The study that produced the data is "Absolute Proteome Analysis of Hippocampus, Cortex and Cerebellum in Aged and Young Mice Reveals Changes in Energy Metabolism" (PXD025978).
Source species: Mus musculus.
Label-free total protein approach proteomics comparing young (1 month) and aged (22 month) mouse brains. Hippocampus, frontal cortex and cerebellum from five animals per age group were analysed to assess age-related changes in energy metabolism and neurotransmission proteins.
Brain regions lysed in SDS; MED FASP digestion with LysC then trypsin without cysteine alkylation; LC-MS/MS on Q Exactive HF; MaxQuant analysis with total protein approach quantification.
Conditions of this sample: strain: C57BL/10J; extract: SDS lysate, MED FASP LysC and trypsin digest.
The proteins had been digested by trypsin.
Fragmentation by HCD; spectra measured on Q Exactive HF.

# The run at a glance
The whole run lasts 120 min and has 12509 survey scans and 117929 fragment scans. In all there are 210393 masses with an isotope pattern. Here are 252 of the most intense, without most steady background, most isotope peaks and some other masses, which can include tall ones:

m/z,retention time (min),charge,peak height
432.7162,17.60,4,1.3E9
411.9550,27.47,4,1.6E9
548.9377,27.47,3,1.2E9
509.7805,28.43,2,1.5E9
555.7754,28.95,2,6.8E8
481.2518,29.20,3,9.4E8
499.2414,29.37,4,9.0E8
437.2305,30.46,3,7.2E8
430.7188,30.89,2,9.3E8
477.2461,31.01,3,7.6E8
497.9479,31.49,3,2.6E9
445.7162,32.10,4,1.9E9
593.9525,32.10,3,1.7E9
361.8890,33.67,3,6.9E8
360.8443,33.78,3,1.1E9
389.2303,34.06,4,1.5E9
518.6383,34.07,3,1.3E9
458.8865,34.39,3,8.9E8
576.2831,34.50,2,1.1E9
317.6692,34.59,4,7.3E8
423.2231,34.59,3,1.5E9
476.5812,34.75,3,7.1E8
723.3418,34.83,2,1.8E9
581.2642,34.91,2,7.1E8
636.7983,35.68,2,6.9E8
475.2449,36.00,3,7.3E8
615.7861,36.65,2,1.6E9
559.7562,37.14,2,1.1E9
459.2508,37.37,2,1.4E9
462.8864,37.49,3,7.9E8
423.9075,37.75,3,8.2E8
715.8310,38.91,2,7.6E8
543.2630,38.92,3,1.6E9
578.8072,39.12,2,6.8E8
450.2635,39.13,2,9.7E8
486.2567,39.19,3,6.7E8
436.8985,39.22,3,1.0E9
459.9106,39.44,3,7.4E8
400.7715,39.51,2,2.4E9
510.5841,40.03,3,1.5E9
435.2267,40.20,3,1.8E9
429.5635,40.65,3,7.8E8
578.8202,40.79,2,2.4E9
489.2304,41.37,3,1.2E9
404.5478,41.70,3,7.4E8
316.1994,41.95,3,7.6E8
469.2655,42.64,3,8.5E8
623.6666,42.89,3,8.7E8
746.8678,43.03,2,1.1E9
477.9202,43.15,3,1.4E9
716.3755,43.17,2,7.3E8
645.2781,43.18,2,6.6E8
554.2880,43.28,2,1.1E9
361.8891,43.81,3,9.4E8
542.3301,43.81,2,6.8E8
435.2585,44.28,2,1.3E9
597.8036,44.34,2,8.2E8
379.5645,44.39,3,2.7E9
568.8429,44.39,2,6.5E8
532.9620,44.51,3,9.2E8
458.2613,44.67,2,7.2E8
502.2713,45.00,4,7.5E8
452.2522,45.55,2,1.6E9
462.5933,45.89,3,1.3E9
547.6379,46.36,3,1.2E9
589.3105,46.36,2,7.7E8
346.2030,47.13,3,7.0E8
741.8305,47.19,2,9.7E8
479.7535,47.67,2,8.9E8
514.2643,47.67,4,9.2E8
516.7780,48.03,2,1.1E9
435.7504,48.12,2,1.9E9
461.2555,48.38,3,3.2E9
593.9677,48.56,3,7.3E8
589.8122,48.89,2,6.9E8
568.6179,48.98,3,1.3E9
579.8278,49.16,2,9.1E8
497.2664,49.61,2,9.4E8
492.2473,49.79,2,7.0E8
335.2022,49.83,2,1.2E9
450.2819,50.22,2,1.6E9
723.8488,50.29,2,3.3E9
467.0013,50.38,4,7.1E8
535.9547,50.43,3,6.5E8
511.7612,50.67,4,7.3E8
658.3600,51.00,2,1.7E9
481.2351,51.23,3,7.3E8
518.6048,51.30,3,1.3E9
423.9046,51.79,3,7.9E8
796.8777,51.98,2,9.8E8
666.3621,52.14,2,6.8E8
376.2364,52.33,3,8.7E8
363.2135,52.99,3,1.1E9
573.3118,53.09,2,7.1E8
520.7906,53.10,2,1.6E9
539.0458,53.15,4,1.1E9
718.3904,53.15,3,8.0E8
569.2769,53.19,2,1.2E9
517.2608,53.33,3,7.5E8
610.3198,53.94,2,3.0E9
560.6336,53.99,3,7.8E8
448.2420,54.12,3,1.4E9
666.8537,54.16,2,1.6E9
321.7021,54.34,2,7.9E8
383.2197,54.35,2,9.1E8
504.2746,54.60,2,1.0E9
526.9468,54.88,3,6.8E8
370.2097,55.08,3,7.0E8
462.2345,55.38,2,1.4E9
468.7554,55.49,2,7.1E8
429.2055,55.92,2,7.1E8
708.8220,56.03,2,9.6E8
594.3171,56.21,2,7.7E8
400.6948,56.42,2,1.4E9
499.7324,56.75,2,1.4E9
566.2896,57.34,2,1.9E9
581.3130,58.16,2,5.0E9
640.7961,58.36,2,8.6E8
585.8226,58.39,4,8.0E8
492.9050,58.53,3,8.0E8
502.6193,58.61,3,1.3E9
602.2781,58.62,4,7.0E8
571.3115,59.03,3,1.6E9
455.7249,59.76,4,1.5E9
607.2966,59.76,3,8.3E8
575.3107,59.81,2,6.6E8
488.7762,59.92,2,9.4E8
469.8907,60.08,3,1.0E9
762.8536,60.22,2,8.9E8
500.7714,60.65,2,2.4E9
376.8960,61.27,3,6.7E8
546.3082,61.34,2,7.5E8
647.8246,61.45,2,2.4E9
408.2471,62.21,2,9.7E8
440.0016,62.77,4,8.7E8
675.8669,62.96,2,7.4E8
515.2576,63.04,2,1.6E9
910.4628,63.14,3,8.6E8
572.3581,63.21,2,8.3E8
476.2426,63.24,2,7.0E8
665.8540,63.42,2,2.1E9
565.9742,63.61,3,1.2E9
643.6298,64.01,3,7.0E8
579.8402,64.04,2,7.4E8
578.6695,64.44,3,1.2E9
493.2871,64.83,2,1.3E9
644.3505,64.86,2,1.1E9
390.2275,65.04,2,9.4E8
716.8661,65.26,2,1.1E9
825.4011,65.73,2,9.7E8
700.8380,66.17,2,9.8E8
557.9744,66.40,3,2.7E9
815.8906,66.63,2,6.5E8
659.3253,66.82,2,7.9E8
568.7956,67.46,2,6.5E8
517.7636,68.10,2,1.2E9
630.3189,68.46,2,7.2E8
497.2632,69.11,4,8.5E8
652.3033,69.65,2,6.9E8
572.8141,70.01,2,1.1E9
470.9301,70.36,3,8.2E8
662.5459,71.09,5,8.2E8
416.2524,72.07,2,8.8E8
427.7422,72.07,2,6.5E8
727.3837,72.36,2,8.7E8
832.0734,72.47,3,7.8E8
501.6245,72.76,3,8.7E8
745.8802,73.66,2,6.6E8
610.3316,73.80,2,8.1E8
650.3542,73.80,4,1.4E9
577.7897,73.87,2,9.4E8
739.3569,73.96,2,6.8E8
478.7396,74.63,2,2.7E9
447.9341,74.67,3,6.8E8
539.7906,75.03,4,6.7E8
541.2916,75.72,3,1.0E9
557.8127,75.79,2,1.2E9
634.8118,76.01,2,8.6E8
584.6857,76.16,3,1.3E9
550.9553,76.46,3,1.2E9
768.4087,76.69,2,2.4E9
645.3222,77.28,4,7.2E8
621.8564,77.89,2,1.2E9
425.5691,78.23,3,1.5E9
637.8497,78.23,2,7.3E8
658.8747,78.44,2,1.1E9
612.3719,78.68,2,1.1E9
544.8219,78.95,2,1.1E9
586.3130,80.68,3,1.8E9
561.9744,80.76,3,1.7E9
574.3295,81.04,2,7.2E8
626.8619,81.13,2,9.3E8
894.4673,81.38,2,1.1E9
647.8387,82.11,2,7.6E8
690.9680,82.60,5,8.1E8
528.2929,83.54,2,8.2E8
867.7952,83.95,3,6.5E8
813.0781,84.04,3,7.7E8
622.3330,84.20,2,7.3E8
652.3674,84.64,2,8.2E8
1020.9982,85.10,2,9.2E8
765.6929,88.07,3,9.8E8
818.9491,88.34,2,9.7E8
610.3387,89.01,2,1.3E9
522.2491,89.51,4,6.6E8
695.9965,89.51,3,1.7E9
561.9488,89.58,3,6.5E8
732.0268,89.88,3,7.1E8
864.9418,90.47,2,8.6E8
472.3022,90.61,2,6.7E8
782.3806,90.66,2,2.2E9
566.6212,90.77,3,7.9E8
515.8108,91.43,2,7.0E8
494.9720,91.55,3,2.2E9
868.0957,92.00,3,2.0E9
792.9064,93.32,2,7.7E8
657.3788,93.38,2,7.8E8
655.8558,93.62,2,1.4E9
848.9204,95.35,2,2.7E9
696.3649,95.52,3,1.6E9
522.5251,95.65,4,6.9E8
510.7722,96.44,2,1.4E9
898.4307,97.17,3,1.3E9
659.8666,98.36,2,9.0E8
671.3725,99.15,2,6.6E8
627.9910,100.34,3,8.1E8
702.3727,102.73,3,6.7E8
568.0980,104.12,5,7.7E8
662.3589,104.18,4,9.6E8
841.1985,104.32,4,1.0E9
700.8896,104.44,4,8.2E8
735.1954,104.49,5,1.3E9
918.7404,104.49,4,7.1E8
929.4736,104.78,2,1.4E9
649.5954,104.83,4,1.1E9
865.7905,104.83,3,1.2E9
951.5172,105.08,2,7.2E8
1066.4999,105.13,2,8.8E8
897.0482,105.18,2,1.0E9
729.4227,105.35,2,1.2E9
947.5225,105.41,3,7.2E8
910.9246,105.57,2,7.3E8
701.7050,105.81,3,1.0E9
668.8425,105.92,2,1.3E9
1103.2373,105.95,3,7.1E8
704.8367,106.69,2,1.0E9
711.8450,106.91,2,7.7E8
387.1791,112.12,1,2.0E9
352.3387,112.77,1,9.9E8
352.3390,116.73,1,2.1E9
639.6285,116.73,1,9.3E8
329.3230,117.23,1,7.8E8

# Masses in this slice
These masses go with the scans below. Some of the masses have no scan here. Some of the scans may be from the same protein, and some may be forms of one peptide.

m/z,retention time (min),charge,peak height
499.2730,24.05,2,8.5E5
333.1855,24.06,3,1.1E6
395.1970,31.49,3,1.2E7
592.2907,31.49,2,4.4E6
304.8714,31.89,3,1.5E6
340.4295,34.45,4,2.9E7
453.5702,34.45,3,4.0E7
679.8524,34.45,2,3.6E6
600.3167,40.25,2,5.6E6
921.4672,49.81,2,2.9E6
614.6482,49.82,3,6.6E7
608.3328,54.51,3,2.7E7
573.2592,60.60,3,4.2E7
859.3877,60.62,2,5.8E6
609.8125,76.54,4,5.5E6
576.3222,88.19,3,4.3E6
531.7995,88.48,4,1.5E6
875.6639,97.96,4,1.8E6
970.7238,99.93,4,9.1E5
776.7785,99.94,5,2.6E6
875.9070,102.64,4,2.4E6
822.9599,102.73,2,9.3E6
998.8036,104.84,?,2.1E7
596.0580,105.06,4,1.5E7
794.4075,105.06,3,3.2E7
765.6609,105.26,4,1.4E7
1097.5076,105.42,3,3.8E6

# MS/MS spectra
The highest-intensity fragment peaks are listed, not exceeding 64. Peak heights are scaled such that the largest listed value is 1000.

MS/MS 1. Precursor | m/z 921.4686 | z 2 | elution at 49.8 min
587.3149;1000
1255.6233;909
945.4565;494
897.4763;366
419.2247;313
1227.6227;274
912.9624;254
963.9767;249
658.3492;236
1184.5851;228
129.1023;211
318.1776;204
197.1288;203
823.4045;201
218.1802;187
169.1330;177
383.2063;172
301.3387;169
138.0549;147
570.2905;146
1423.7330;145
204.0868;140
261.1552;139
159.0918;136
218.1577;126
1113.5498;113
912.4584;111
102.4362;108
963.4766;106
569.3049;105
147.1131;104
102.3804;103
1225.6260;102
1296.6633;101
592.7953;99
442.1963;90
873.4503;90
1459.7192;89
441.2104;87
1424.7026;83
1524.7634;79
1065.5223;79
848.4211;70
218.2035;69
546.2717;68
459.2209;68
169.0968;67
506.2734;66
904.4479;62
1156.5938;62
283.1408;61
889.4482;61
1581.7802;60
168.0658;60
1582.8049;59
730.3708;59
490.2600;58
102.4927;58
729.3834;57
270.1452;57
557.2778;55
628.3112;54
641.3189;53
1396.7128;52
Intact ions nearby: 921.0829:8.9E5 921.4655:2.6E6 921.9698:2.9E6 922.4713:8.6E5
Assignments: 129.1023 [y1-H2O]; 147.1131 [y1]; 159.0918 [Imm-W]; 169.0968 [internal PA]; 169.1330 [a2]; 197.1288 [b2]; 261.1552 [y2]; 270.1452 [internal PAT]; 318.1776 [y3]; 383.2063 [b3]; 419.2247 [y4]; 441.2104 [internal PATGN]; 490.2600 [y5]; 546.2717 [b4]; 557.2778 [b10^2]; 569.3049 [y6-H2O]; 570.2905 [y6-NH3]; 587.3149 [y6]; 592.7953 [b11^2]; 628.3112 [b12^2]; 641.3189 [y7-NH3]; 658.3492 [y7]; 729.3834 [y8]; 730.3708 [y15^2]; 823.4045 [y16^2]; 848.4211 [b17^2]; 897.4763 [y10]; 912.4584 [precursor-H2O^2]; 912.9624 [precursor-NH3^2]; 945.4565 [b8]; 1113.5498 [b10]; 1156.5938 [a11]; 1184.5851 [b11]; 1225.6260 [y13]; 1227.6227 [a12]; 1255.6233 [b12]; 1296.6633 [y14]; 1459.7192 [y15]; 1524.7634 [b15]; 1581.7802 [b16]
Candidate: PVWYAGRDPAAAPATGNK - very high, 99%

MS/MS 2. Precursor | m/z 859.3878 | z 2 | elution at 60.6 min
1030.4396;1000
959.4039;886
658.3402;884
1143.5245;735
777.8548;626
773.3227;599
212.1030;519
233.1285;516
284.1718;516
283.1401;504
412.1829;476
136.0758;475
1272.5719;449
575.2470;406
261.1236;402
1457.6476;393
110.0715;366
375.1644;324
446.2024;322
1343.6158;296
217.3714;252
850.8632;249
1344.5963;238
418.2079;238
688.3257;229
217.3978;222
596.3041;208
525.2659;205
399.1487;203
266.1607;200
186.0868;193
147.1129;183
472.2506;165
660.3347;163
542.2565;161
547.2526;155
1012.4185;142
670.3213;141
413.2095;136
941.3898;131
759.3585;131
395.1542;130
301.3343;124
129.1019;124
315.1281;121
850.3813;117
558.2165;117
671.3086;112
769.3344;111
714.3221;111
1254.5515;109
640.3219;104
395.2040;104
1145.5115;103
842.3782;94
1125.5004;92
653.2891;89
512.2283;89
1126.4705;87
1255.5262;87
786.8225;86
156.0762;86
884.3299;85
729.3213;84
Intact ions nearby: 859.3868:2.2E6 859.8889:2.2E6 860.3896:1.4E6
Assignments: 110.0715 [Imm-H]; 129.1019 [y1-H2O]; 136.0758 [Imm-Y]; 147.1129 [y1]; 186.0868 [internal NA]; 212.1030 [internal PN]; 233.1285 [a2]; 261.1236 [b2]; 266.1607 [y2-H2O]; 283.1401 [internal PNA]; 284.1718 [y2]; 315.1281 [internal NAE]; 375.1644 [b3]; 395.2040 [y3-H2O]; 412.1829 [internal PNAE]; 413.2095 [y3]; 418.2079 [a4]; 446.2024 [b4]; 525.2659 [internal PNAEL]; 542.2565 [y4]; 547.2526 [a5]; 558.2165 [b5-NH3]; 575.2470 [b5]; 596.3041 [internal PNAELA]; 653.2891 [y5-NH3]; 660.3347 [a6]; 670.3213 [y5]; 671.3086 [b6-NH3]; 688.3257 [b6]; 729.3213 [y12^2]; 759.3585 [b7]; 769.3344 [y13-NH3^2]; 773.3227 [y6]; 777.8548 [y13^2]; 850.3813 [precursor-H2O^2]; 850.8632 [precursor-NH3^2]; 941.3898 [y7-H2O]; 959.4039 [y7]; 1012.4185 [y8-H2O]; 1030.4396 [y8]; 1125.5004 [y9-H2O]; 1143.5245 [y9]; 1254.5515 [y10-H2O]; 1255.5262 [y10-NH3]; 1272.5719 [y10]; 1343.6158 [y11]; 1457.6476 [y12]
Candidate: YPNAELAWCQEEHK - very high, 99%

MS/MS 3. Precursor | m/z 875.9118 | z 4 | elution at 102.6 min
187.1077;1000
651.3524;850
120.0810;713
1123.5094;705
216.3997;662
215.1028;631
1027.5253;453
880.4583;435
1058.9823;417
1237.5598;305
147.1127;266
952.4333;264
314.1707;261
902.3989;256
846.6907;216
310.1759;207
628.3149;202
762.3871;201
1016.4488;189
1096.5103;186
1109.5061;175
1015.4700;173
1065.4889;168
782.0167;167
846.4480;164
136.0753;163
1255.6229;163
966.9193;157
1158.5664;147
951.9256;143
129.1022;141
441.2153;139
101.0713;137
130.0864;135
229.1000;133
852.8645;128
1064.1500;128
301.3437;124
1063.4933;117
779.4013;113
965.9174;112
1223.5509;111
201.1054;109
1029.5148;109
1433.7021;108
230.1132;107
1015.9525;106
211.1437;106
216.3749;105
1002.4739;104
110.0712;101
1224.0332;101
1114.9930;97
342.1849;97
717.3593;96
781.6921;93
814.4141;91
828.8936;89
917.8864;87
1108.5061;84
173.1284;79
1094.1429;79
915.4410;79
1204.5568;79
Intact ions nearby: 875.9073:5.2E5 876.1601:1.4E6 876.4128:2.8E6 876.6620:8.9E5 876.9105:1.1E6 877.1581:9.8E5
Assignments: 101.0713 [Imm-Q]; 110.0712 [Imm-H]; 120.0810 [Imm-F]; 129.1022 [y1-H2O]; 130.0864 [y1-NH3]; 136.0753 [Imm-Y]; 147.1127 [y1]; 187.1077 [a2]; 201.1054 [internal PM-CO]; 211.1437 [internal PL]; 215.1028 [b2]; 229.1000 [internal PM]; 230.1132 [internal TQ]; 310.1759 [y2]; 314.1707 [b3]; 342.1849 [internal PLM]; 441.2153 [y3]; 628.3149 [y10^2]; 651.3524 [y5]; 717.3593 [b12^2]; 762.3871 [y6-NH3]; 779.4013 [y6]; 781.6921 [b20^3]; 814.4141 [b14^2]; 880.4583 [y7]; 1027.5253 [y8]; 1058.9823 [b18^2]; 1114.9930 [b19-NH3^2]; 1123.5094 [b19^2]; 1158.5664 [y9]; 1237.5598 [b21^2]; 1255.6229 [y10]; 1433.7021 [b12]
Candidate: DVVVDLVCYRRN[+0.9840]GHNEMDEPMFTQPLMYK - high, 85%

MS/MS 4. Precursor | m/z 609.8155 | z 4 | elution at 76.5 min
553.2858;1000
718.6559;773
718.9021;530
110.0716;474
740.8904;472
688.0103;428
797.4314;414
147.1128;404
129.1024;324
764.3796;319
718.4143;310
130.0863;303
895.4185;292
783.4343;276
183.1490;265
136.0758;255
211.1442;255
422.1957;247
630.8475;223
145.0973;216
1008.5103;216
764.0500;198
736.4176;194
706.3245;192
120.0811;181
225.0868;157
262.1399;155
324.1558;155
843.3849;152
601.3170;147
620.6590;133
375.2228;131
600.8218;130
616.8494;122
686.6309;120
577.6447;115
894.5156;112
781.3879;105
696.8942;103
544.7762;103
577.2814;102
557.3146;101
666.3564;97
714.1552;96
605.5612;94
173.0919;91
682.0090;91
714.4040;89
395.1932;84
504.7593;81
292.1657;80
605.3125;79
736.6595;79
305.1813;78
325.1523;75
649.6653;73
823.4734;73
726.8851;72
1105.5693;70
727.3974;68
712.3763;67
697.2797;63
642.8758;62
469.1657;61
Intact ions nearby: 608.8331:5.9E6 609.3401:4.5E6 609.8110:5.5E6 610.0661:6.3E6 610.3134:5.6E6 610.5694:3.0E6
Assignments: 110.0716 [Imm-H]; 120.0811 [Imm-F]; 129.1024 [y1-H2O]; 130.0863 [y1-NH3]; 136.0758 [Imm-Y]; 147.1128 [y1]; 262.1399 [y2]; 375.2228 [y3]; 422.1957 [y7^2]; 469.1657 [internal HESD]; 557.3146 [b10^2]; 577.2814 [y5]; 577.6447 [b15^3]; 605.3125 [precursor-H2O^4]; 605.5612 [precursor-NH3^4]; 620.6590 [b16^3]; 630.8475 [b11^2]; 649.6653 [b17^3]; 688.0103 [b18^3]; 706.3245 [y6]; 712.3763 [b12^2]; 740.8904 [b13^2]; 764.0500 [b20^3]; 764.3796 [b20^3 M+1]; 797.4314 [b14^2]; 843.3849 [y7]
Candidate: ERLRMLTVGGFYGLHESDLDK - very high, 99%

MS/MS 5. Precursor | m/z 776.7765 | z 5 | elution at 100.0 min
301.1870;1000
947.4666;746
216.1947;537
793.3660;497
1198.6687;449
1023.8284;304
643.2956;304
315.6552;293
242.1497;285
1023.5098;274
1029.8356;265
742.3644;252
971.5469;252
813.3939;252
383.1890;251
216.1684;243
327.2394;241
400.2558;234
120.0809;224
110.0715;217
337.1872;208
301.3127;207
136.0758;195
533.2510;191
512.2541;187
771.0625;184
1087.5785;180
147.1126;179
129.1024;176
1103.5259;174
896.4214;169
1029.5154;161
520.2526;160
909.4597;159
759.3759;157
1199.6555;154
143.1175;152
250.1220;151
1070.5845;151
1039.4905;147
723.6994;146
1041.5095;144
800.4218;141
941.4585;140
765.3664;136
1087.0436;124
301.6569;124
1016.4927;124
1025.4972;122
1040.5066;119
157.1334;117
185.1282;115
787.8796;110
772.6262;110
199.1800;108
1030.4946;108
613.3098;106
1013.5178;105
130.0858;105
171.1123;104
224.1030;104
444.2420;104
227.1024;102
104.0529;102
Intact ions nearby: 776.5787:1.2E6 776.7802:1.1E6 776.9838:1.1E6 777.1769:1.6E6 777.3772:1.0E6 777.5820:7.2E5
Assignments: 104.0529 [Imm-M]; 110.0715 [Imm-H]; 120.0809 [Imm-F]; 129.1024 [y1-H2O]; 130.0858 [y1-NH3]; 136.0758 [Imm-Y]; 147.1126 [y1]; 250.1220 [y2]; 315.6552 [b6^2]; 512.2541 [y4]; 520.2526 [y9^2]; 533.2510 [b5]; 643.2956 [y5]; 742.3644 [y6]; 765.3664 [a7]; 793.3660 [b7]; 813.3939 [y7]; 909.4597 [b25^3]; 1013.5178 [b19^2]; 1029.8356 [y28^3]; 1039.4905 [y9]
Candidate: MARSSPYPTDVARVVNAPIFHVN[+0.9840]SDDPEAVMYVCK - low, 40%; else MARSSPYPTDVARVVN[+0.9840]APIFHVNSDDPEAVMYVCK - very low, 25%; else MARSSPYPTDVARVVNAPIFHVNSDDPEAVMYVCK selected as M+1 - very low, 15%

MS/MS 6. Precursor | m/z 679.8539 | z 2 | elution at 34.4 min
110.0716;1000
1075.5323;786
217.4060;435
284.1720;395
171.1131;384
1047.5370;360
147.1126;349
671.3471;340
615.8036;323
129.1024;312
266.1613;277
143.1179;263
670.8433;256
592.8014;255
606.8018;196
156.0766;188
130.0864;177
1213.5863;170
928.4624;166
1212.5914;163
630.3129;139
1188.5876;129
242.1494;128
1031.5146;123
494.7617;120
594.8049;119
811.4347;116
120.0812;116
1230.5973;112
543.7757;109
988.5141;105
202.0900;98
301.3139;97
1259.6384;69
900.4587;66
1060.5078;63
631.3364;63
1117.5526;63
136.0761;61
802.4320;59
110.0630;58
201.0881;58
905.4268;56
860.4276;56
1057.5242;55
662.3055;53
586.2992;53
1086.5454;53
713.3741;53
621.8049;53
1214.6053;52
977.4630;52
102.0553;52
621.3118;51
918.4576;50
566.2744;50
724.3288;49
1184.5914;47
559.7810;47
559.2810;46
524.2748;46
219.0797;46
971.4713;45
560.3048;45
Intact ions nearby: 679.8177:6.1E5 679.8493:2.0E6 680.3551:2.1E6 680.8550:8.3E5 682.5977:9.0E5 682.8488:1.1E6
Assignments: 102.0553 [Imm-E]; 110.0716 [Imm-H]; 120.0812 [Imm-F]; 129.1024 [y1-H2O]; 130.0864 [y1-NH3]; 143.1179 [a2]; 147.1126 [y1]; 171.1131 [b2]; 201.0881 [internal AE]; 242.1494 [b3]; 266.1613 [y2-H2O]; 284.1720 [y2]; 494.7617 [y7^2]; 559.2810 [y8^2]; 559.7810 [y8^2 M+1]; 594.8049 [y9^2]; 606.8018 [b10^2]; 621.3118 [y10-H2O^2]; 621.8049 [y10-NH3^2]; 630.3129 [y10^2]; 670.8433 [precursor-H2O^2]; 671.3471 [precursor-NH3^2]; 713.3741 [b6]; 802.4320 [y6]; 928.4624 [b8]; 988.5141 [y7]; 1047.5370 [a9]; 1057.5242 [b9-H2O]; 1075.5323 [b9]; 1117.5526 [y8]; 1184.5914 [a10]; 1188.5876 [y9]; 1212.5914 [b10]; 1213.5863 [b10 M+1]; 1259.6384 [y10]
Candidate: VAAEWRNTFHK - very high, 99%

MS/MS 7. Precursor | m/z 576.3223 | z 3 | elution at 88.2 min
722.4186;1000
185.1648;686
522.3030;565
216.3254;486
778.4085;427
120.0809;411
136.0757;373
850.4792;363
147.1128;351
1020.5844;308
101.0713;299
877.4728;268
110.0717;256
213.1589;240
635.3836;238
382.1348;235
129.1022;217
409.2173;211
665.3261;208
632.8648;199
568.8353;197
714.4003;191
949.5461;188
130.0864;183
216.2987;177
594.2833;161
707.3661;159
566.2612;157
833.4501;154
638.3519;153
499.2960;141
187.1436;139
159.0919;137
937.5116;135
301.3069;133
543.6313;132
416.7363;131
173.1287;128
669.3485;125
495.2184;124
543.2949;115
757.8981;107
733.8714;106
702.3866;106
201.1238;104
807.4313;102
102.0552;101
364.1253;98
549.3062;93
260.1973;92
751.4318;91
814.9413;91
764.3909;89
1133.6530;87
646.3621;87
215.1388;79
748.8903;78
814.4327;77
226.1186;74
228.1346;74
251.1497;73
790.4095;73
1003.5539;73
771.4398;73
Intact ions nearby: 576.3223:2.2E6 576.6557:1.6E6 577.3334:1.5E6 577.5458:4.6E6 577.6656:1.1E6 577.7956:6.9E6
Assignments: 101.0713 [Imm-Q]; 102.0552 [Imm-E]; 110.0717 [Imm-H]; 136.0757 [Imm-Y]; 173.1287 [internal SL-CO]; 185.1648 [a2]; 201.1238 [internal SL]; 213.1589 [b2]; 228.1346 [internal VQ]; 251.1497 [internal HL]; 364.1253 [internal EDH-H2O]; 382.1348 [internal EDH]; 409.2173 [y3]; 416.7363 [y7-H2O^2]; 495.2184 [internal EDHL]; 522.3030 [y4]; 594.2833 [b5]; 635.3836 [y5]; 707.3661 [b6]; 722.4186 [y6]; 748.8903 [y13-H2O^2]; 757.8981 [y13^2]; 778.4085 [b7]; 807.4313 [y14^2]; 833.4501 [y7-NH3]; 850.4792 [y7]; 877.4728 [b8]; 949.5461 [y8]; 1003.5539 [y9-NH3]; 1020.5844 [y9]; 1133.6530 [y10]
Candidate: LVEDHLAVQSLIRAY - very high, 99%

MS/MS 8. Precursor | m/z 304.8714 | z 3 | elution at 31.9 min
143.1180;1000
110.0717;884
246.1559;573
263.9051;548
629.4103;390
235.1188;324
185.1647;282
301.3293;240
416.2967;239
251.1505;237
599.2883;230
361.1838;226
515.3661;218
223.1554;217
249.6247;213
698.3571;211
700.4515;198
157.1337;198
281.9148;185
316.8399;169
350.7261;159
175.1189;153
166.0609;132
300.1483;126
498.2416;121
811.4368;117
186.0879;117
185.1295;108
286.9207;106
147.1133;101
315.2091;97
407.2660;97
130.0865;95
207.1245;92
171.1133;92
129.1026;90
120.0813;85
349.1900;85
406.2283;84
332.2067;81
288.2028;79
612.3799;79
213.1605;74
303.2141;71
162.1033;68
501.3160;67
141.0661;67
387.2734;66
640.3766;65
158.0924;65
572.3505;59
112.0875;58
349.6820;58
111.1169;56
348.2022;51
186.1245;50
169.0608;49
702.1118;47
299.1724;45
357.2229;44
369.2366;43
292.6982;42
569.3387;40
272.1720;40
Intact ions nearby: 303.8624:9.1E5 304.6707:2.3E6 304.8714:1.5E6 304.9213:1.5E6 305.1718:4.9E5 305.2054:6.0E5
Assignments: 112.0875 [Imm-R-NH3]; 129.1026 [y1-H2O]; 130.0865 [y1-NH3]; 147.1133 [y1]; 185.1647 [a2]; 213.1605 [b2]; 299.1724 [internal LAN]; 303.2141 [y2]; 315.2091 [y5^2]; 350.7261 [y6^2]; 407.2660 [y7^2]; 416.2967 [y3]; 515.3661 [y4]; 612.3799 [y5-NH3]; 629.4103 [y5]; 700.4515 [y6]
Candidate: VLANVIRK - very high, 99%

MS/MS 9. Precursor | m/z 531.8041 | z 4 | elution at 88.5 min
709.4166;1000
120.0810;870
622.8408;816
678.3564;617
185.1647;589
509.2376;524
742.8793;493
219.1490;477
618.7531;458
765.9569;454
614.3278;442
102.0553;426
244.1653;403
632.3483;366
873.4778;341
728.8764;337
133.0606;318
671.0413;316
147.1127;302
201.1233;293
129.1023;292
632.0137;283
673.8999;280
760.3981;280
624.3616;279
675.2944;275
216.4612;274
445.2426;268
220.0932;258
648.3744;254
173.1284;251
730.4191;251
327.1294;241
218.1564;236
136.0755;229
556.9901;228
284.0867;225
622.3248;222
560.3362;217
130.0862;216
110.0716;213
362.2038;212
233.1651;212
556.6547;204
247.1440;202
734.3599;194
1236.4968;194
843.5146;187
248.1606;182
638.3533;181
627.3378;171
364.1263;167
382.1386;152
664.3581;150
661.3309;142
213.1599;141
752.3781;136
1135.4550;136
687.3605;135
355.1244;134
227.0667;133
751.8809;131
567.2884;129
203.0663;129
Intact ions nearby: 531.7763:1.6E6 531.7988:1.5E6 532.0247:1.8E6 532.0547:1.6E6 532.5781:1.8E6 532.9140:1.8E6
Assignments: 102.0553 [Imm-E]; 110.0716 [Imm-H]; 136.0755 [Imm-Y]; 185.1647 [a2]; 213.1599 [b2]; 364.1263 [internal EDH-H2O]; 382.1386 [internal EDH]; 556.6547 [y14^3]; 556.9901 [y14^3 M+1]; 560.3362 [y9^2]; 624.3616 [y10^2]; 671.0413 [y17^3]; 673.8999 [y11^2]; 709.4166 [y12^2]; 760.3981 [b7-H2O]; 765.9569 [y13^2]
Candidate: LVEDHLAVQSLIRAYQIR - high, 90%

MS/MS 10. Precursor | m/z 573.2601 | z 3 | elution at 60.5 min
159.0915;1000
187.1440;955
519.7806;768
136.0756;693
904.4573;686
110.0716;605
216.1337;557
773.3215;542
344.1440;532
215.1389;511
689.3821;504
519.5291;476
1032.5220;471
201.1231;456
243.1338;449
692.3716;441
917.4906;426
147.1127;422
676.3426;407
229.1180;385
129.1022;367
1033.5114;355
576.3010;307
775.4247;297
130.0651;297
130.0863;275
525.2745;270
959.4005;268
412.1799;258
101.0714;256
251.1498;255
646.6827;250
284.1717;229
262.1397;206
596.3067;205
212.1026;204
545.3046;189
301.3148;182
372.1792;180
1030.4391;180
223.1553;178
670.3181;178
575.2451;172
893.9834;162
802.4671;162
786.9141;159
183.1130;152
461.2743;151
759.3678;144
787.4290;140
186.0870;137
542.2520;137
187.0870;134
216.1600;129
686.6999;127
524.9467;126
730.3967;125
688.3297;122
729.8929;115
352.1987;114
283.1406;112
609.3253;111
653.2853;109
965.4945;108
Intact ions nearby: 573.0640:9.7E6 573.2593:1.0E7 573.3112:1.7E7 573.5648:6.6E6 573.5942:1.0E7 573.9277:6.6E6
The same neutral mass as scan 2, in a different charge state and at about the same time. The peaks in common include that scan's b7, y1, y2, y4, y5, y6, y7 and y8.
Assignments: 101.0714 [Imm-Q]; 110.0716 [Imm-H]; 129.1022 [y1-H2O]; 130.0863 [y1-NH3]; 136.0756 [Imm-Y]; 147.1127 [y1]; 159.0915 [Imm-W]; 283.1406 [internal PNA]; 284.1717 [y2]; 412.1799 [internal PNAE]; 542.2520 [y4]; 575.2451 [b5]; 596.3067 [internal PNAELA]; 653.2853 [y5-NH3]; 670.3181 [y5]; 688.3297 [b6]; 759.3678 [b7]; 773.3215 [y6]; 959.4005 [y7]; 1030.4391 [y8]
Candidate: YPNAELAWCQEEHK - very high, 99%
Apparently also in the isolation window: LEEVMQELR [z=2] - 243.1338 [b2]; 372.1792 [b3]; 545.3046 [y4]; 676.3426 [y5]; 904.4573 [y7]

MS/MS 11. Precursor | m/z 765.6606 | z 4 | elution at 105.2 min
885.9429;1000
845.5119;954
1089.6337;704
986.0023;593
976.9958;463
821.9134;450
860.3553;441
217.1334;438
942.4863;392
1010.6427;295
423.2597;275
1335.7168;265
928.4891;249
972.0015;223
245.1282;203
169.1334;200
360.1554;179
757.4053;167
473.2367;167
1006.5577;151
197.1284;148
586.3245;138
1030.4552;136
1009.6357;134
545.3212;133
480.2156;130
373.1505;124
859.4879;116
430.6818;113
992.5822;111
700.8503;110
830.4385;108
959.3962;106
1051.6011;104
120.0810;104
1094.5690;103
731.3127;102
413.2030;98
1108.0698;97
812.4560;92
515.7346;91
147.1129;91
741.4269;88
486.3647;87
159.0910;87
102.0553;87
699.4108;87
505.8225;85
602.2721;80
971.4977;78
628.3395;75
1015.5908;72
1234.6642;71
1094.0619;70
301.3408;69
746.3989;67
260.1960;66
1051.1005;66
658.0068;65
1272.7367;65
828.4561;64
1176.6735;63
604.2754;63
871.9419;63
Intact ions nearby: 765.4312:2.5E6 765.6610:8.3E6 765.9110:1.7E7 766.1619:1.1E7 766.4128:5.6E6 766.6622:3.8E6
Assignments: 102.0553 [Imm-E]; 120.0810 [Imm-F]; 147.1129 [y1]; 217.1334 [internal PF-CO]; 245.1282 [internal PF]; 260.1960 [y2]; 360.1554 [internal PFD]; 423.2597 [y7^2]; 430.6818 [b7^2]; 473.2367 [internal PFDL]; 480.2156 [b8^2]; 486.3647 [y4]; 515.7346 [b9^2]; 545.3212 [y9^2]; 586.3245 [internal PFDLL]; 602.2721 [b5]; 604.2754 [internal PFPFD]; 699.4108 [internal PFDLLL]; 700.8503 [b12^2]; 731.3127 [b6]; 821.9134 [b14^2]; 845.5119 [y7]; 860.3553 [b7]; 885.9429 [b15^2]; 942.4863 [b16^2]; 976.9958 [b17-H2O^2]; 986.0023 [b17^2]; 992.5822 [y8]; 1015.5908 [y17^2]; 1030.4552 [b9]; 1051.1005 [y18^2]; 1051.6011 [y18^2 M+1]; 1089.6337 [y9]; 1108.0698 [b19^2]; 1176.6735 [y10]
Candidate: ARNMEEEVAITRIEQLSPFPFDLLLK - very high, 99%

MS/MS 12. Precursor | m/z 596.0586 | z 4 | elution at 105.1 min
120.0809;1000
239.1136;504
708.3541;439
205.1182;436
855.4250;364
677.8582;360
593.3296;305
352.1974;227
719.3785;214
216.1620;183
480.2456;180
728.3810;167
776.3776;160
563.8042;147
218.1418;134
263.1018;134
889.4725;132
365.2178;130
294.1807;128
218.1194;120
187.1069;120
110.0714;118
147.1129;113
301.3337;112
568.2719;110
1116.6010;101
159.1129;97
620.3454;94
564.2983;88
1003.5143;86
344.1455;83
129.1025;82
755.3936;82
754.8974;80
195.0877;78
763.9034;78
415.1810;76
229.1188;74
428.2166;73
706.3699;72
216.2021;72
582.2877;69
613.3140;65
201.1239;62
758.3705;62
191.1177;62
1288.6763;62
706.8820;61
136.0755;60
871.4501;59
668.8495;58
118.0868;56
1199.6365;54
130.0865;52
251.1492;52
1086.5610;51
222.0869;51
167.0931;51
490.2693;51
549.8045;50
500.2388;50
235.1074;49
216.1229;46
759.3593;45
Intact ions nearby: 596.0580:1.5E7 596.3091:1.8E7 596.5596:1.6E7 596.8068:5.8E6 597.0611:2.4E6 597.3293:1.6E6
Assignments: 110.0714 [Imm-H]; 120.0809 [Imm-F]; 129.1025 [y1-H2O]; 130.0865 [y1-NH3]; 147.1129 [y1]; 201.1239 [internal LD-CO]; 218.1194 [b4-H2O^2]; 229.1188 [internal LD]; 235.1074 [internal FD-CO]; 239.1136 [b2]; 251.1492 [internal HL]; 263.1018 [internal FD]; 294.1807 [y2]; 344.1455 [internal DLD]; 352.1974 [b3]; 365.2178 [y3]; 415.1810 [internal DLDA]; 428.2166 [y7^2]; 480.2456 [y4]; 490.2693 [b8^2]; 563.8042 [b9^2]; 582.2877 [b5]; 593.3296 [y5]; 620.3454 [b10^2]; 668.8495 [b11-H2O^2]; 677.8582 [b11^2]; 708.3541 [y6]; 719.3785 [b12-H2O^2]; 728.3810 [b12^2]; 754.8974 [b13-H2O^2]; 755.3936 [b13-NH3^2]; 763.9034 [b13^2]; 855.4250 [y7]
Candidate: THLTELQRFLDTAFDLDAFK - very high, 99%

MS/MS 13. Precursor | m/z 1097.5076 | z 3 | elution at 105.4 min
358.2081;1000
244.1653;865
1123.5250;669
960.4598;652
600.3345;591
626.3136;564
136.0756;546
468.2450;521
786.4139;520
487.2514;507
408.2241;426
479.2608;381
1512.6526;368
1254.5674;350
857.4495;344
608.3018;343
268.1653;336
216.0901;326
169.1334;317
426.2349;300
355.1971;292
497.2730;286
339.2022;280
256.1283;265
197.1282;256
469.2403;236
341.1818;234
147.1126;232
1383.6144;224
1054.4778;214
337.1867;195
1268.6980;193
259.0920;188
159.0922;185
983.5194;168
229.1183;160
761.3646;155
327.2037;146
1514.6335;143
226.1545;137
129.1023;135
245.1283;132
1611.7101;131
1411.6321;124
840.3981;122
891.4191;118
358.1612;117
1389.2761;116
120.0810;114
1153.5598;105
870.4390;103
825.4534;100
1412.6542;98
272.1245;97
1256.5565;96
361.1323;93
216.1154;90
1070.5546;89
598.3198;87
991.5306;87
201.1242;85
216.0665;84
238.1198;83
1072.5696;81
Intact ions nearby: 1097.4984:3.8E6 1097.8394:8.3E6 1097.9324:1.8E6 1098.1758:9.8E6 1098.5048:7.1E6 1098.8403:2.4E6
Assignments: 120.0810 [Imm-F]; 129.1023 [y1-H2O]; 136.0756 [Imm-Y]; 147.1126 [y1]; 159.0922 [Imm-W]; 169.1334 [internal PV-CO]; 197.1282 [internal PV]; 201.1242 [internal LS]; 226.1545 [y2-H2O]; 229.1183 [internal VE]; 238.1198 [b3-H2O]; 244.1653 [y2]; 245.1283 [internal PF]; 256.1283 [b3]; 259.0920 [internal EE]; 268.1653 [internal APV]; 272.1245 [internal AAE]; 327.2037 [a4]; 337.1867 [b4-H2O]; 339.2022 [internal APVA]; 341.1818 [y3-NH3]; 355.1971 [b4]; 358.1612 [internal VEE]; 358.2081 [y3]; 361.1323 [internal CAW]; 408.2241 [b5-H2O]; 426.2349 [b5]; 468.2450 [internal PVAAE]; 469.2403 [y4-H2O]; 479.2608 [b6-H2O]; 487.2514 [y4]; 497.2730 [b6]; 598.3198 [a7]; 600.3345 [y5]; 608.3018 [b7-H2O]; 626.3136 [b7]; 786.4139 [y6]; 857.4495 [y7]; 870.4390 [b9]; 960.4598 [y8]; 983.5194 [b10]; 1070.5546 [b11]; 1123.5250 [y9]; 1254.5674 [y10]; 1383.6144 [y11]; 1512.6526 [y12]; 1611.7101 [y13]
Candidate: SAPVAAEPFLSGTSSNYVEEMYCAWLENPK - very high, 99%

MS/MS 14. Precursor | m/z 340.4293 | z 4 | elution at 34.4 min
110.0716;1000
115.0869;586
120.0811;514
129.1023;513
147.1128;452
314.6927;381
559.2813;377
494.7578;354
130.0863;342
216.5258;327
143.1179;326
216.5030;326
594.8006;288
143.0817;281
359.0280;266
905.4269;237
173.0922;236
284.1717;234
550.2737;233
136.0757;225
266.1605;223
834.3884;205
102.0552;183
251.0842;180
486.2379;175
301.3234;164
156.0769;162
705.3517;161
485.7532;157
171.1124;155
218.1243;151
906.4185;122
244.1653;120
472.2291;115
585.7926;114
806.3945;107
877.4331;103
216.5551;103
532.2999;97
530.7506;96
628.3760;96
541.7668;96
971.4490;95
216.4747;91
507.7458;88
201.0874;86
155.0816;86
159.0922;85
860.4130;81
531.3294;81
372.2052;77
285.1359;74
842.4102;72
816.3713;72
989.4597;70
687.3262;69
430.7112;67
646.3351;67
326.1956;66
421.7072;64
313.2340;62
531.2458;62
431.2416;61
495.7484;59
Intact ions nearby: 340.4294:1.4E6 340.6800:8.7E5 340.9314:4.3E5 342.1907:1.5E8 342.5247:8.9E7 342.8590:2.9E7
Same neutral mass as scan 6, at another charge and at about the same time. Recurring here: scan 6's b2, y1, y2, y7^2, y8^2 and y9^2.
Assignments: 102.0552 [Imm-E]; 110.0716 [Imm-H]; 115.0869 [internal AA-CO]; 120.0811 [Imm-F]; 129.1023 [y1-H2O]; 130.0863 [y1-NH3]; 143.0817 [internal AA]; 143.1179 [a2]; 147.1128 [y1]; 159.0922 [Imm-W]; 171.1124 [b2]; 173.0922 [internal AE-CO]; 201.0874 [internal AE]; 266.1605 [y2-H2O]; 284.1717 [y2]; 285.1359 [internal FH]; 431.2416 [y3]; 472.2291 [internal EWR]; 485.7532 [y7-H2O^2]; 494.7578 [y7^2]; 550.2737 [y8-H2O^2]; 559.2813 [y8^2]; 585.7926 [y9-H2O^2]; 594.8006 [y9^2]; 646.3351 [y5]
Candidate: VAAEWRNTFHK - very high, 99%

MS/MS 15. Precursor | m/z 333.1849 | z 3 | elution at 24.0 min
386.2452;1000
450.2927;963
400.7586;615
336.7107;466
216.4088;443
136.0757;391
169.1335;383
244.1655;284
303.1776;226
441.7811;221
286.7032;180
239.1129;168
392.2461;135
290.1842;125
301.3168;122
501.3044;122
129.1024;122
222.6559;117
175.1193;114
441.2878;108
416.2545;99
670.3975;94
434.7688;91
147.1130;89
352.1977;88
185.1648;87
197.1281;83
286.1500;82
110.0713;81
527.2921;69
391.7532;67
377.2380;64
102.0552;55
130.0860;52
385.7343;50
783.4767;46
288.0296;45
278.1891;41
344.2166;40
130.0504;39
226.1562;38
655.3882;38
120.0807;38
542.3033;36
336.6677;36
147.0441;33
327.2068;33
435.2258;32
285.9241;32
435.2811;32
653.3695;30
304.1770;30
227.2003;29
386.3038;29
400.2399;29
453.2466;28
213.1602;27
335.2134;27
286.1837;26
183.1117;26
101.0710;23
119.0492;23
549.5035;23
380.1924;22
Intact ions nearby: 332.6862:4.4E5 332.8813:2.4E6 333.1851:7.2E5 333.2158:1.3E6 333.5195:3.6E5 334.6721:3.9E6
Assignments: 101.0710 [Imm-Q]; 102.0552 [Imm-E]; 110.0713 [Imm-H]; 175.1193 [y1]; 239.1129 [b2]; 286.1500 [y2-NH3]; 303.1776 [y2]; 352.1977 [b3]; 416.2545 [y3]; 453.2466 [b4]; 527.2921 [y4-H2O]
Candidate: THLTELQR - high, 90%

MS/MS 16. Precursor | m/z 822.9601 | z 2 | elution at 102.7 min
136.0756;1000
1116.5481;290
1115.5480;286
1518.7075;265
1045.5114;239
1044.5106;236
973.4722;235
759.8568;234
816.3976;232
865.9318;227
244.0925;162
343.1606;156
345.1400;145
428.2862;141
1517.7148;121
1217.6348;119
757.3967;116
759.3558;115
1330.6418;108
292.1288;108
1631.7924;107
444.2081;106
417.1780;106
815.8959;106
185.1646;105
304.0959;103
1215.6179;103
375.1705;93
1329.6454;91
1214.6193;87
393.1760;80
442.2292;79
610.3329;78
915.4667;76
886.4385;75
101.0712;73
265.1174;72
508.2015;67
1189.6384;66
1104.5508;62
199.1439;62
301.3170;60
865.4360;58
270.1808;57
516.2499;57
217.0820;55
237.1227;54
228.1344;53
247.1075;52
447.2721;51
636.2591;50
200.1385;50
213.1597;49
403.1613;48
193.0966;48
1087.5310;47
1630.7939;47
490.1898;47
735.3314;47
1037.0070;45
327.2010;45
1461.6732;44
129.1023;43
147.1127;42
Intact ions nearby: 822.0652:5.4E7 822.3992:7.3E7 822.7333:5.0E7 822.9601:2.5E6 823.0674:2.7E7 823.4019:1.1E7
Assignments: 129.1023 [y1-H2O]; 147.1127 [y1]; 428.2862 [y4]; 973.4722 [b9-H2O]; 1087.5310 [b10-NH3]; 1104.5508 [b10]; 1189.6384 [a11]; 1217.6348 [b11]
Candidate: RFGLEGCEVLIPALK - low, 60%
Apparently also in the isolation window: AGYTDQVVIGMDVAASEFYRSGK [z=3] - 292.1288 [b3]; 393.1760 [b4]; 508.2015 [b5]; 610.3329 [y5]; 636.2591 [b6]; 735.3314 [b7]; 757.3967 [y6]; 886.4385 [y7]; 1044.5106 [y9]; 1115.5480 [y10]; 1214.6193 [y11]; 1329.6454 [y12]; 1517.7148 [y14]; 1630.7939 [y15]

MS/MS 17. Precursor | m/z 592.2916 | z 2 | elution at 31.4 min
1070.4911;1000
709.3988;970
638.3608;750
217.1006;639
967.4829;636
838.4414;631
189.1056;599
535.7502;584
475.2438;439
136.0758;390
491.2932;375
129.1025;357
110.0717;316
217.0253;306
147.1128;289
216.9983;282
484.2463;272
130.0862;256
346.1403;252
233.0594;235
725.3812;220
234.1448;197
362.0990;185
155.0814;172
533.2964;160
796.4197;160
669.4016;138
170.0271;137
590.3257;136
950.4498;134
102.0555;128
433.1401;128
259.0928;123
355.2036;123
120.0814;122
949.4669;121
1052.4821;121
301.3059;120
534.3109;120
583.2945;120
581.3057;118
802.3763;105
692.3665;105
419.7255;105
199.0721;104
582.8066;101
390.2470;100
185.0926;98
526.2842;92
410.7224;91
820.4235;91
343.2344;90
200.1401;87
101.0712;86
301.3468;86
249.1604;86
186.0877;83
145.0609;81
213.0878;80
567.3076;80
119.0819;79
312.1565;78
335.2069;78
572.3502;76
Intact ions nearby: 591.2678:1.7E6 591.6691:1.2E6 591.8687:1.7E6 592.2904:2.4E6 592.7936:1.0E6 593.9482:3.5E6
Assignments: 102.0555 [Imm-E]; 120.0814 [Imm-F]; 129.1025 [y1-H2O]; 130.0862 [y1-NH3]; 147.1128 [y1]; 189.1056 [a2]; 217.1006 [b2]; 233.0594 [internal CE]; 234.1448 [y2]; 259.0928 [internal EE]; 346.1403 [b3]; 355.2036 [y6^2]; 362.0990 [internal CEE]; 390.2470 [y3]; 410.7224 [y7-H2O^2]; 419.7255 [y7^2]; 433.1401 [internal CEEA]; 475.2438 [y8-H2O^2]; 484.2463 [y8^2]; 491.2932 [y4]; 535.7502 [y9^2]; 638.3608 [y5]; 692.3665 [y6-NH3]; 709.3988 [y6]; 820.4235 [y7-H2O]; 838.4414 [y7]; 949.4669 [y8-H2O]; 967.4829 [y8]; 1052.4821 [y9-H2O]; 1070.4911 [y9]
Candidate: ICEEAFTRSK - very high, 99%

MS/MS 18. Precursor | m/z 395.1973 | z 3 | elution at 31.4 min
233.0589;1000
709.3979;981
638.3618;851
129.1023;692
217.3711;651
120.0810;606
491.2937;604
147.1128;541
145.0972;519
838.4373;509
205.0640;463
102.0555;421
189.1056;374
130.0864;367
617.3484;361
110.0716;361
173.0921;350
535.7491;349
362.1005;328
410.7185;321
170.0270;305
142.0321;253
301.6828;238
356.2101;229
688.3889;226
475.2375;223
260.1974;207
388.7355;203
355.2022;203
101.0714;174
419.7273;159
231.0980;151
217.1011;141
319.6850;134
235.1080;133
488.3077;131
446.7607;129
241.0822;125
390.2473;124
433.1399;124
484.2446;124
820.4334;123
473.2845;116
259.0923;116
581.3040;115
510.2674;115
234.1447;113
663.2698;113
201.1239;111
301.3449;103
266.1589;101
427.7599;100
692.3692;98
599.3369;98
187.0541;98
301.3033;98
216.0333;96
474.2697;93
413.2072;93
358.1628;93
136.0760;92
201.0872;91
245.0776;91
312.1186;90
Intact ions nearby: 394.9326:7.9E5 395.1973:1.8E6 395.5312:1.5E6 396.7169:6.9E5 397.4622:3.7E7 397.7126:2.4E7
Same neutral mass as scan 17, in a different charge state and at about the same time. Recurring here: scan 17's y4, y5, y6, y6^2, y7, y7^2, y8^2 and y9^2.
Assignments: 102.0555 [Imm-E]; 120.0810 [Imm-F]; 129.1023 [y1-H2O]; 130.0864 [y1-NH3]; 147.1128 [y1]; 173.0921 [internal EA-CO]; 189.1056 [a2]; 201.0872 [internal EA]; 205.0640 [internal CE-CO]; 217.1011 [b2]; 231.0980 [internal EE-CO]; 233.0589 [internal CE]; 234.1447 [y2]; 241.0822 [internal EE-H2O]; 259.0923 [internal EE]; 319.6850 [y5^2]; 355.2022 [y6^2]; 362.1005 [internal CEE]; 390.2473 [y3]; 410.7185 [y7-H2O^2]; 419.7273 [y7^2]; 433.1399 [internal CEEA]; 473.2845 [y4-H2O]; 474.2697 [y4-NH3]; 475.2375 [y8-H2O^2]; 484.2446 [y8^2]; 491.2937 [y4]; 535.7491 [y9^2]; 638.3618 [y5]; 692.3692 [y6-NH3]; 709.3979 [y6]; 820.4334 [y7-H2O]; 838.4373 [y7]
Candidate: ICEEAFTRSK - very high, 99%

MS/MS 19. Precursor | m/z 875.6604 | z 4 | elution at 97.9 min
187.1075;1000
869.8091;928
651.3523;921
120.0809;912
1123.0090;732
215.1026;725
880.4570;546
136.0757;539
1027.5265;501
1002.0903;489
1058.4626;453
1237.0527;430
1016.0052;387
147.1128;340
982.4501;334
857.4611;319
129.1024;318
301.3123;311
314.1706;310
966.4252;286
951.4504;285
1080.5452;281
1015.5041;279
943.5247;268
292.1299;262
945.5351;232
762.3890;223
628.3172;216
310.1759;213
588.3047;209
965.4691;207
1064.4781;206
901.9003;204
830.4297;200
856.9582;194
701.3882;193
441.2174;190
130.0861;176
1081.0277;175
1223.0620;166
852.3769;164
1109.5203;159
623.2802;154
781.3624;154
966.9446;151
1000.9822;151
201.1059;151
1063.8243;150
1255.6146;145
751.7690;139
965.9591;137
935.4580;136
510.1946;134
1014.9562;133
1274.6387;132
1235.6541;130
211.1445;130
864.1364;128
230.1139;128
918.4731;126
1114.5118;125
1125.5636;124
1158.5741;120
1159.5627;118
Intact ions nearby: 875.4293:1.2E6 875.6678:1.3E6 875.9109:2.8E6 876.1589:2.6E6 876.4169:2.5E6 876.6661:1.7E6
Against scan 3, this peptide measures about 1.01 Da lighter. Recurring here: that scan's y2, y3, y5, y7, y8, y9, y10 and y10^2. Moved by the same mass, divided by the ion's charge: scan 3's b19^2 to 1123.0090, b20^3 to 781.3624, b21^2 to 1237.0527.
Assignments: 120.0809 [Imm-F]; 129.1024 [y1-H2O]; 130.0861 [y1-NH3]; 136.0757 [Imm-Y]; 147.1128 [y1]; 187.1075 [a2]; 211.1445 [internal PL]; 215.1026 [b2]; 230.1139 [internal TQ]; 310.1759 [y2]; 314.1706 [b3]; 441.2174 [y3]; 628.3172 [y10^2]; 651.3523 [y5]; 762.3890 [y6-NH3]; 781.3624 [b20^3]; 880.4570 [y7]; 935.4580 [b16^2]; 1000.9822 [b17^2]; 1027.5265 [y8]; 1114.5118 [b19-NH3^2]; 1123.0090 [b19^2]; 1158.5741 [y9]; 1237.0527 [b21^2]; 1255.6146 [y10]
Candidate: DVVVDLVCYRRNGHNEMDEPMFTQPLMYK - high, 90%

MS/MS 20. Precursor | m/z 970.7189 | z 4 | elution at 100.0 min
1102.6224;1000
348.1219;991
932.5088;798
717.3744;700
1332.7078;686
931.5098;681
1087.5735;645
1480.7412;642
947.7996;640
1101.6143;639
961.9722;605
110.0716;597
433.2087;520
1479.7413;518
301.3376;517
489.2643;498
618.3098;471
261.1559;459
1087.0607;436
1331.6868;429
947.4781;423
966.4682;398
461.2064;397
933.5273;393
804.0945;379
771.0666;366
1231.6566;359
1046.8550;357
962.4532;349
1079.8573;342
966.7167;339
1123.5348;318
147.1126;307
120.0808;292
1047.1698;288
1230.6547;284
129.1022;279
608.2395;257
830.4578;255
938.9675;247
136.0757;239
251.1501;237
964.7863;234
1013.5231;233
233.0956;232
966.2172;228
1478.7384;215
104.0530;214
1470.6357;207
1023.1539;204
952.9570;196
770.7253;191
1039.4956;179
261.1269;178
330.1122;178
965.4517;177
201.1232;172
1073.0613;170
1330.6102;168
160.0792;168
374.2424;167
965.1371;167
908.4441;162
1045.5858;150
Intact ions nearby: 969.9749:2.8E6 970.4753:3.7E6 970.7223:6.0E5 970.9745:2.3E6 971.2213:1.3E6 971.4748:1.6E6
Assignments: -
Candidate: unassigned

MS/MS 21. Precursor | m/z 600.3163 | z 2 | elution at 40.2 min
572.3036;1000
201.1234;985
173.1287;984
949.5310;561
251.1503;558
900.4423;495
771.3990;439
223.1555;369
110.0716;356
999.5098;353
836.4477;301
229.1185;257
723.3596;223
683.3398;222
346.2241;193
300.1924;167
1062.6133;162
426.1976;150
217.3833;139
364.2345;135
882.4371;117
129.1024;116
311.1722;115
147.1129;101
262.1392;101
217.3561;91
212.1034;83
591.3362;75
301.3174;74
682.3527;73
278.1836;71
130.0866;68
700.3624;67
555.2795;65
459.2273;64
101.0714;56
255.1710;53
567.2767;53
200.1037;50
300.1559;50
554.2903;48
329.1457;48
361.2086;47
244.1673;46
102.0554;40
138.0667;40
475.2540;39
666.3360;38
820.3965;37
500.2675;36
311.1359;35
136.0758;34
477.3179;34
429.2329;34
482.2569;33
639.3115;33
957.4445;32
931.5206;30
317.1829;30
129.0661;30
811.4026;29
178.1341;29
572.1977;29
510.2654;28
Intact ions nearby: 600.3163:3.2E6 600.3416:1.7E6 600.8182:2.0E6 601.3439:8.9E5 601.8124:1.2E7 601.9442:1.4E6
Assignments: 101.0714 [Imm-Q]; 102.0554 [Imm-E]; 129.1024 [y1-H2O]; 130.0866 [y1-NH3]; 147.1129 [y1]; 173.1287 [a2]; 200.1037 [internal AQ]; 201.1234 [b2]; 212.1034 [internal PN]; 229.1185 [internal VE]; 262.1392 [y2]; 300.1559 [internal VEA]; 300.1924 [b3]; 311.1359 [internal EAQ-H2O]; 311.1722 [internal PNV]; 329.1457 [internal EAQ]; 361.2086 [y3]; 426.1976 [internal EAQP]; 429.2329 [b4]; 475.2540 [y4]; 482.2569 [b5-H2O]; 500.2675 [b5]; 554.2903 [y5-H2O]; 555.2795 [y5-NH3]; 572.3036 [y5]; 682.3527 [y6-H2O]; 683.3398 [y6-NH3]; 700.3624 [y6]; 771.3990 [y7]; 882.4371 [y8-H2O]; 900.4423 [y8]; 999.5098 [y9]
Candidate: SLVEAQPNVDK - very high, 99%

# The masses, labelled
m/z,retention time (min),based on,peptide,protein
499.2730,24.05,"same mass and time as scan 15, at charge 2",THLTELQR,Ogdh
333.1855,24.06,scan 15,THLTELQR,Ogdh
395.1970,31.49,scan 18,ICEEAFTRSK,Ogdh
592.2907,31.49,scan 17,ICEEAFTRSK,Ogdh
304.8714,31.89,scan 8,VLANVIRK,Ogdh
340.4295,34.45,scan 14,VAAEWRNTFHK,Ogdh
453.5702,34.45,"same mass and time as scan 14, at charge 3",VAAEWRNTFHK,Ogdh
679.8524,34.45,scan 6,VAAEWRNTFHK,Ogdh
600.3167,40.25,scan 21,SLVEAQPNVDK,Ogdh
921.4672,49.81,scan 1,PVWYAGRDPAAAPATGNK,Ogdh
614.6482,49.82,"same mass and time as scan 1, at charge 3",PVWYAGRDPAAAPATGNK,Ogdh
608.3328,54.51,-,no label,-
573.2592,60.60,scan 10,YPNAELAWCQEEHK,Ogdh
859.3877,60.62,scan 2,YPNAELAWCQEEHK,Ogdh
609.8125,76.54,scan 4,ERLRMLTVGGFYGLHESDLDK,a variant or close relative of Ogdh
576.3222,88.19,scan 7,LVEDHLAVQSLIRAY,Ogdh
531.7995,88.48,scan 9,LVEDHLAVQSLIRAYQIR,Ogdh
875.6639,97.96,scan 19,DVVVDLVCYRRNGHNEMDEPMFTQPLMYK,Ogdh
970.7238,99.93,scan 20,no label,-
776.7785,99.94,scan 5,MARSSPYPTDVARVVNAPIFHVN[+0.9840]SDDPEAVMYVCK (only a guess),"Ogdh, if the peptide is right"
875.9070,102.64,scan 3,DVVVDLVCYRRN[+0.9840]GHNEMDEPMFTQPLMYK,Ogdh
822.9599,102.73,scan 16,RFGLEGCEVLIPALK (uncertain),"Ogdh, if the peptide is right"
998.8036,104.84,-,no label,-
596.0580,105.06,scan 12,THLTELQRFLDTAFDLDAFK,Ogdh
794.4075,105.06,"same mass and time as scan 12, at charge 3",THLTELQRFLDTAFDLDAFK,Ogdh
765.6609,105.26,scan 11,ARNMEEEVAITRIEQLSPFPFDLLLK,Ogdh
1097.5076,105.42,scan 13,SAPVAAEPFLSGTSSNYVEEMYCAWLENPK,Ogdh

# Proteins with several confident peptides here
- Scans 1, 2, 3, 4, 6, 7, 8, 9, 10, 11, 12, 13, 14, 15, 17, 18, 19 and 21: 14 peptides of 2-oxoglutarate dehydrogenase complex component E1 (Ogdh, Q60597) or of its close relatives. Scans 5 and 16 may belong here too.